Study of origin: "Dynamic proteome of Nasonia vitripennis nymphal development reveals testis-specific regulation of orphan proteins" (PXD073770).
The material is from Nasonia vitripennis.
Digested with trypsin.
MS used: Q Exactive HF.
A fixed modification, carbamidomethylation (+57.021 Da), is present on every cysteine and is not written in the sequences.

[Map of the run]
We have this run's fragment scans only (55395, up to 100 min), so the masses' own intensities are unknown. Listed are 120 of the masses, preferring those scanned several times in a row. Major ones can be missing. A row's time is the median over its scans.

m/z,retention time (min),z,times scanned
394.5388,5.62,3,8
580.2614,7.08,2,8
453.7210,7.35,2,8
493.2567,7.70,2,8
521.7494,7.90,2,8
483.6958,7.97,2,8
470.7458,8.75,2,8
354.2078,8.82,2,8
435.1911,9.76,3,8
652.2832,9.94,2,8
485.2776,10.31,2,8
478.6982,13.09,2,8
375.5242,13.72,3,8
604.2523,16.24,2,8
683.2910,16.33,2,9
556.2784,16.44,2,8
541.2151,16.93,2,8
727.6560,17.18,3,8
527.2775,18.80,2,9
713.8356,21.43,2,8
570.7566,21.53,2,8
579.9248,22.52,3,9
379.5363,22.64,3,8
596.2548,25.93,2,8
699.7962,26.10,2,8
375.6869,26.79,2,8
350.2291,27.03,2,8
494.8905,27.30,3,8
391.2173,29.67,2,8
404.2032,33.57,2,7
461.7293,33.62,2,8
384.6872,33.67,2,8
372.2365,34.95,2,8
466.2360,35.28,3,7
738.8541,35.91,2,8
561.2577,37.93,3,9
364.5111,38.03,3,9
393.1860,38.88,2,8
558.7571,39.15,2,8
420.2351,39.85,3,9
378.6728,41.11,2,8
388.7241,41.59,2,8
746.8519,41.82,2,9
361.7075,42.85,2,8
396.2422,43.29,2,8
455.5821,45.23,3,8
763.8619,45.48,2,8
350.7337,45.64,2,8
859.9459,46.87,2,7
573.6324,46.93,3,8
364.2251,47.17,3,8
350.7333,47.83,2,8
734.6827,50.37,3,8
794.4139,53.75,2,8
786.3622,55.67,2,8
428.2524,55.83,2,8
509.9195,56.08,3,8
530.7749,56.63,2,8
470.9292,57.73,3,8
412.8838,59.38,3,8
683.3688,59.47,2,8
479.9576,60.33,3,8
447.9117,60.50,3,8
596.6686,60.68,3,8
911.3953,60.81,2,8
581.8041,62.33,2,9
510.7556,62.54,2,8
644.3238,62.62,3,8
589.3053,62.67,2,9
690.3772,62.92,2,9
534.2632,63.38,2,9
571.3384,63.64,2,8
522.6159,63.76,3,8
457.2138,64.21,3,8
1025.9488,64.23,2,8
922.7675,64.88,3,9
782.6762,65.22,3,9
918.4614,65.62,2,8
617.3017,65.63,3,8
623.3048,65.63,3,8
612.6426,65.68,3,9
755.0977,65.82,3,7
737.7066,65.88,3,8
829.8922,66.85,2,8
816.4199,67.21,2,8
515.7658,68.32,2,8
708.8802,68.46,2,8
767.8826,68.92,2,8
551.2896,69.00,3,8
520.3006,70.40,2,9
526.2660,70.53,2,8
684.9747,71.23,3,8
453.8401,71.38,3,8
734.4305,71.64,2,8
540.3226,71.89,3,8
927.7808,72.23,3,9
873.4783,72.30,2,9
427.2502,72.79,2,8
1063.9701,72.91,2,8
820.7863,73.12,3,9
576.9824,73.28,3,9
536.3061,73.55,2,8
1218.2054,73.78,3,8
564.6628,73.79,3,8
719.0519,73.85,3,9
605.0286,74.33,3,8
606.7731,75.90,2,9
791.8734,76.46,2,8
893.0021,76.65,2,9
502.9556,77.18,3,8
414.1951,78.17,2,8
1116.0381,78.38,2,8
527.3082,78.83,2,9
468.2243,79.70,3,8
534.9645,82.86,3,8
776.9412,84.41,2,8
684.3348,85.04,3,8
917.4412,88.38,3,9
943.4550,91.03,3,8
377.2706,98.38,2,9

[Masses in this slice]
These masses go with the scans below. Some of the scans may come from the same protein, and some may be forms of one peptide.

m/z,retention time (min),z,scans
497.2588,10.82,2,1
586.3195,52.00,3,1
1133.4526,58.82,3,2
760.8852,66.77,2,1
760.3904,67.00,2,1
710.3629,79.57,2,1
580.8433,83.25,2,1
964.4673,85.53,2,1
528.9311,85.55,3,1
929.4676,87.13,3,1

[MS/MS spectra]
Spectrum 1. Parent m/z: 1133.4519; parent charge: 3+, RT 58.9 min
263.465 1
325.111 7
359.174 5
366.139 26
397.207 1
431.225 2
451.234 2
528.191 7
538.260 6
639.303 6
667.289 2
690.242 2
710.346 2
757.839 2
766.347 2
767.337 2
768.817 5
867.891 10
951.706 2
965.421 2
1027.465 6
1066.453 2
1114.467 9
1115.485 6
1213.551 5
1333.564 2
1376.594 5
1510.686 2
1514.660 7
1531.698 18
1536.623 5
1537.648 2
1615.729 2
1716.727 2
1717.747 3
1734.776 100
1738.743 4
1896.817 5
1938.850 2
Peak identities: none
Peptide: unknown

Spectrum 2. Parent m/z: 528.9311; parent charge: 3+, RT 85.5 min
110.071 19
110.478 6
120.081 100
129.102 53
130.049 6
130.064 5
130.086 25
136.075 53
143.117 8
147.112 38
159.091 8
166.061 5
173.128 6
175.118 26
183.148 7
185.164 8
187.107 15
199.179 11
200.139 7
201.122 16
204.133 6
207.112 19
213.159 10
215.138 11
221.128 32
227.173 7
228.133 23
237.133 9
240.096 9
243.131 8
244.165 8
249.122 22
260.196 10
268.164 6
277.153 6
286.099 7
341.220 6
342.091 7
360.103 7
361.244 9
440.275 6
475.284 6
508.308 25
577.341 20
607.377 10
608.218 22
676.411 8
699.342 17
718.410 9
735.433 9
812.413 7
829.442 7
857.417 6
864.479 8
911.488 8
Peak identities:
y1: 147.112
y2: 260.196
y3: 361.244
y4: 508.308
y5: 607.377
y6: 735.433
y7: 864.479
b2: 249.122
b5: 608.218
y1-H2O: 129.102
y1-NH3: 130.086
y6-NH3: 718.410
a2: 221.128
internal-EDD-H2O: 342.091
internal-EDD: 360.103
imm(F): 120.081
Peptide: TFEDDIEQVFTIK
Conf.: 99%

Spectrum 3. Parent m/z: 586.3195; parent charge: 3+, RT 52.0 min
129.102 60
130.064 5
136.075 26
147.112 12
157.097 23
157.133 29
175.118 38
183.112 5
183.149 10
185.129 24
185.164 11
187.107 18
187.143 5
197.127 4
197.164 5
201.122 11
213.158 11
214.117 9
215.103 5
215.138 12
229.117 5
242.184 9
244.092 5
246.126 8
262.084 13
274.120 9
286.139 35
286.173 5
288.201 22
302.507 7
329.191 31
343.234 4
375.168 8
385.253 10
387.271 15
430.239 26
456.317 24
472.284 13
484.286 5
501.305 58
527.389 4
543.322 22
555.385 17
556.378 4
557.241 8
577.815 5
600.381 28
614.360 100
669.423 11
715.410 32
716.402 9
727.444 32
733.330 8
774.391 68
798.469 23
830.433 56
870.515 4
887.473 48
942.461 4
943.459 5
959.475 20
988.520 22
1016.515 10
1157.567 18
Peak identities:
y1: 175.118
y2: 288.201
y3: 387.271
y5: 600.381
y6: 715.410
y7: 830.433
y8: 959.475
b2: 242.184
b3: 343.234
b4: 456.317
b5: 555.385
b6: 669.423
b7: 798.469
b10: 1157.567
y4-NH3: 484.286
y8-NH3: 942.461
a5: 527.389
y8-NH3 isotope: 943.459
Peptide: KLTIVNEEDDVNVIR
Conf.: 99%
Probable co-eluting peptide: ALTCIAASPLR, charge 2, m/z 586.83; its peaks: b2 185.129, b3 286.173, y3 385.253, y4 472.284, y5 543.322, y6 614.360, y7 727.444, y8 887.473, y9 988.520

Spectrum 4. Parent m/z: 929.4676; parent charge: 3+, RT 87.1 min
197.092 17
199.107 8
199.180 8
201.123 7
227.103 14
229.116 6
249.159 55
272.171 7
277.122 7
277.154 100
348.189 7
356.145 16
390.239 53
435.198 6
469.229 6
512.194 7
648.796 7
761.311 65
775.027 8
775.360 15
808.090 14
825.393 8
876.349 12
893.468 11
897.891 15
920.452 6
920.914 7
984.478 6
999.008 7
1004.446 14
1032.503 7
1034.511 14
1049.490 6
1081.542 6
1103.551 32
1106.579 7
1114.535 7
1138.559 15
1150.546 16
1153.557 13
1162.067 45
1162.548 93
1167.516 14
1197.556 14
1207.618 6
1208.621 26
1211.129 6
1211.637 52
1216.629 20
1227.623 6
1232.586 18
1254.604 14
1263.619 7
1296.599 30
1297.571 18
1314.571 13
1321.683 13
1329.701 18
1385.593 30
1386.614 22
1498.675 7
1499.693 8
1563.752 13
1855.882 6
Peak identities:
y3: 435.198
y6: 761.311
y7: 876.349
y8: 1004.446
y9: 1167.516
y10: 1314.571
y11: 1385.593
y12: 1498.675
y16^2: 984.478
y19^2: 1162.067
y20^2: 1197.556
b2: 277.154
b3: 390.239
y10-NH3: 1297.571
y10-H2O^2: 648.796
y19-NH3^2: 1153.557
b22-NH3^2: 1296.599
a2: 249.159
internal-PE-CO: 199.107
internal-PE: 227.103
internal-YLA: 348.189
internal-PEE: 356.145
internal-PEEI: 469.229
Peptide: LYLAPEEIENLIAFYKDPNDMER selected as M+3
Conf.: 70%
Runners-up: LYLAPEEIEN(deam)LIAFYKDPNDMER selected as M+2 (30%)
The 1 Da shift has two readings: isotope or deamidation.

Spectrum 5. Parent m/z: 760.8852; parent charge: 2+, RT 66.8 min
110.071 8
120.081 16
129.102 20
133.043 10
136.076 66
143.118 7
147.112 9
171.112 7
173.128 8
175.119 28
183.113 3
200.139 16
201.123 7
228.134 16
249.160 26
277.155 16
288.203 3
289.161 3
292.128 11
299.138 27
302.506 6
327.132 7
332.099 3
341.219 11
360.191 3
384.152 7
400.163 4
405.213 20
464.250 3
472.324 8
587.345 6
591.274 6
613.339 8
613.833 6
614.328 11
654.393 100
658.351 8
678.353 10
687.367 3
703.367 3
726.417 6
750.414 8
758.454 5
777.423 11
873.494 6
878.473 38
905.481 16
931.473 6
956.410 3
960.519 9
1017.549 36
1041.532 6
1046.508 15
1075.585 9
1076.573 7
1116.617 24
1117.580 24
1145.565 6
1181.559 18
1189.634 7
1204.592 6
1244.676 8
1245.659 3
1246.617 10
Peak identities:
y1: 175.119
y2: 288.203
y5: 678.353
y6: 777.423
y7: 905.481
y9: 1075.585
y10: 1189.634
b2: 171.112
a2: 143.118
imm(F): 120.081
imm(C(cam)): 133.043
Peptide: AVCNGIQVNEFLR selected as M+1
Conf.: 75%
Runners-up: AVCN(deam)GIQVNEFLR (15%)
The 1 Da shift has two readings: isotope or deamidation.

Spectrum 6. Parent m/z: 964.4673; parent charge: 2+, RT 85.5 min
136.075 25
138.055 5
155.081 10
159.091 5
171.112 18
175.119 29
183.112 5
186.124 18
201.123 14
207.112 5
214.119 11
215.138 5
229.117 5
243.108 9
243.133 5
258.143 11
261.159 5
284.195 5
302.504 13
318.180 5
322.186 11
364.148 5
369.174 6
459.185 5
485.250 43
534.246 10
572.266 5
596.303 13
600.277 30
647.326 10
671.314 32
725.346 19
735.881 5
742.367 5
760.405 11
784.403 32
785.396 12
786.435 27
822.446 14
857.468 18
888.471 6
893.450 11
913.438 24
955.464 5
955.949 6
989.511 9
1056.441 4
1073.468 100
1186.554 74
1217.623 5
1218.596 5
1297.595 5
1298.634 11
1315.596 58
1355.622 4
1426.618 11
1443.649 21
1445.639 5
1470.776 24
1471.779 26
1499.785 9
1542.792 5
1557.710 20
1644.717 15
Peak identities:
y1: 175.119
y2: 322.186
y3: 485.250
y4: 600.277
y5: 671.314
y6: 784.403
y7: 913.438
y8: 1073.468
y9: 1186.554
y10: 1315.596
y11: 1443.649
y12: 1557.710
y13: 1644.717
b2: 171.112
b3: 284.195
b7: 742.367
y8-NH3: 1056.441
y10-H2O: 1297.595
y11-NH3: 1426.618
b6-NH3: 596.303
b7-NH3: 725.346
p-H2O^2: 955.464
p-NH3^2: 955.949
internal-LS-H2O: 183.112
internal-LS: 201.123
internal-EI-CO: 215.138
internal-NQ: 243.108
internal-EI: 243.133
internal-GLS: 258.143
internal-SNQE: 459.185
imm(Y): 136.075
Peptide: IGLSNQEICELADYFR
Conf.: 99%

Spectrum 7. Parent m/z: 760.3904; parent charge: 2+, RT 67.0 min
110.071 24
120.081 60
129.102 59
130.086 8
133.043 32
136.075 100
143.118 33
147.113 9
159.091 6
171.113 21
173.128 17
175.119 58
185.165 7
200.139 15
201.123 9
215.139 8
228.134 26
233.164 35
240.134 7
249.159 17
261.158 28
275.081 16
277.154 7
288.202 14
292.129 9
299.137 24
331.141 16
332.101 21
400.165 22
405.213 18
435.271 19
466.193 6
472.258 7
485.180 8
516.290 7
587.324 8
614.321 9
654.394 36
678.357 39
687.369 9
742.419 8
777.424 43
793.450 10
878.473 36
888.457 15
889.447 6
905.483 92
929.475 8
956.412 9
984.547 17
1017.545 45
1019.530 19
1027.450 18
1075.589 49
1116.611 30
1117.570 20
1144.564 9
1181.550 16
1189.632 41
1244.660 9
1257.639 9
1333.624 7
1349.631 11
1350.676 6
Peak identities:
y1: 175.119
y2: 288.202
y3: 435.271
y5: 678.357
y6: 777.424
y7: 905.483
y9: 1075.589
y10: 1189.632
b2: 171.113
b3: 331.141
y7-NH3: 888.457
b5-NH3: 485.180
a2: 143.118
internal-CNG: 332.101
imm(F): 120.081
imm(C(cam)): 133.043
Peptide: AVCNGIQVNEFLR
Conf.: 99%

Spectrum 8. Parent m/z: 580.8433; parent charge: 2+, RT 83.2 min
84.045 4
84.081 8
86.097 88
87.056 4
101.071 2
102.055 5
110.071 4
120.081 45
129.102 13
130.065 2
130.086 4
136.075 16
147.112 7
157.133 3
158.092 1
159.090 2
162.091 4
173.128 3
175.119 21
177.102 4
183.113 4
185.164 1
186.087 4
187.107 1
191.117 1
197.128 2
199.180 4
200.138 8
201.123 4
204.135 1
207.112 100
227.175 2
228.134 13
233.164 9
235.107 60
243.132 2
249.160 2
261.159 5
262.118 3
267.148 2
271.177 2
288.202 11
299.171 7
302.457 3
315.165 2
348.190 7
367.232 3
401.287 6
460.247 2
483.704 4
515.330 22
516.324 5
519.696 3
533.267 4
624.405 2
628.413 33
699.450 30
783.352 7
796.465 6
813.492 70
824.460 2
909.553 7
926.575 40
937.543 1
Peak identities:
y1: 175.119
y2: 288.202
y3: 401.287
y4: 515.330
y5: 628.413
y6: 699.450
y7: 813.492
y8: 926.575
b2: 235.107
b3: 348.190
b5: 533.267
y1-NH3: 158.092
y2-NH3: 271.177
y7-NH3: 796.465
y8-NH3: 909.553
a2: 207.112
internal-NA: 186.087
internal-IL-CO: 199.180
internal-LN-CO: 200.138
internal-IL: 227.175
internal-LN: 228.134
internal-FL-CO: 233.164
internal-FL: 261.159
internal-LNA: 299.171
imm(L/I): 86.097
imm(N): 87.056
imm(F): 120.081
Peptide: SFLNALNILR
Conf.: 99%

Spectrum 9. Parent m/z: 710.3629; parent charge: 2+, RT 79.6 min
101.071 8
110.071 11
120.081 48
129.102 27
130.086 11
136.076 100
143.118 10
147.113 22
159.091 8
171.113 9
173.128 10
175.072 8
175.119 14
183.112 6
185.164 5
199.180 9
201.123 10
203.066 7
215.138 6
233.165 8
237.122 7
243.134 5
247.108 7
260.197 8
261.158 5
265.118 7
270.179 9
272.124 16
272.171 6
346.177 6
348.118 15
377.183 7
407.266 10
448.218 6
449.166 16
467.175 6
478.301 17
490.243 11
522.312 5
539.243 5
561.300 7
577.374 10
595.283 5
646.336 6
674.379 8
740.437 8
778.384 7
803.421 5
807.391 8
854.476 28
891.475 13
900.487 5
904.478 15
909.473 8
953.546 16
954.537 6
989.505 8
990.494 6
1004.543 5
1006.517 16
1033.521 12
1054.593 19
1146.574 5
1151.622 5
Peak identities:
y1: 147.113
y2: 260.197
y3: 407.266
y4: 478.301
y5: 577.374
y6: 740.437
y7: 854.476
y8: 953.546
y9: 1054.593
b2: 203.066
b4: 467.175
y1-H2O: 129.102
y1-NH3: 130.086
b3-H2O: 348.118
b4-H2O: 449.166
a2: 175.072
internal-VA-CO: 143.118
internal-VA: 171.113
internal-TV-CO: 173.128
internal-TV-H2O: 183.112
internal-TV: 201.123
internal-FI-CO: 233.165
internal-YT-CO: 237.122
internal-YT-H2O: 247.108
internal-FI: 261.158
internal-YT: 265.118
internal-VNY: 377.183
internal-NYVA: 448.218
imm(F): 120.081
imm(Y): 136.076
Peptide: DSYTVNYVAFIK
Conf.: 99%

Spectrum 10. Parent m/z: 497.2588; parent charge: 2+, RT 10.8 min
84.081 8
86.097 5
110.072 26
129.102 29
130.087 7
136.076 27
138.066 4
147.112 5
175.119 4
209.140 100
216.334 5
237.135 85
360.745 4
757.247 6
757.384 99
Peak identities:
y1: 175.119
y7: 757.384
b2: 237.135
a2: 209.140
imm(H): 110.072
Peptide: HVPSEATPR
Conf.: 90%

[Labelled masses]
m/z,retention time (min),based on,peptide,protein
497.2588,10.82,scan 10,HVPSEATPR,EF-hand domain-containing protein (A0A7M6UCA4)
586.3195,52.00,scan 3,KLTIVNEEDDVNVIR,MICOS complex subunit MIC19 (A0A7M7LUA7)
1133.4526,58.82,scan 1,no label,-
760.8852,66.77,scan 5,AVCNGIQVNEFLR selected as M+1 (uncertain),EF-hand domain-containing protein (A0A7M6UCA4)
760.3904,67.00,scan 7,AVCNGIQVNEFLR,EF-hand domain-containing protein (A0A7M6UCA4)
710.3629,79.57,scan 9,DSYTVNYVAFIK,EF-hand domain-containing protein (A0A7M6UCA4)
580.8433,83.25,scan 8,SFLNALNILR,EF-hand domain-containing protein (A0A7M6UCA4)
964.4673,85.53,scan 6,IGLSNQEICELADYFR,EF-hand domain-containing protein (A0A7M6UCA4)
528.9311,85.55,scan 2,TFEDDIEQVFTIK,EF-hand domain-containing protein (A0A7M6UCA4)
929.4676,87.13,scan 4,LYLAPEEIENLIAFYKDPNDMER selected as M+3 (uncertain),EF-hand domain-containing protein (A0A7M6UCA4)

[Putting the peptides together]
- Scans 2, 4, 5, 6, 7, 8, 9 and 10: 7 peptides of EF-hand domain-containing protein (A0A7M6UCA4). These scans cover residues 54-69, 186-197, 320-342, 347-359, 525-537, 613-621 and 707-716 of its 724 residues.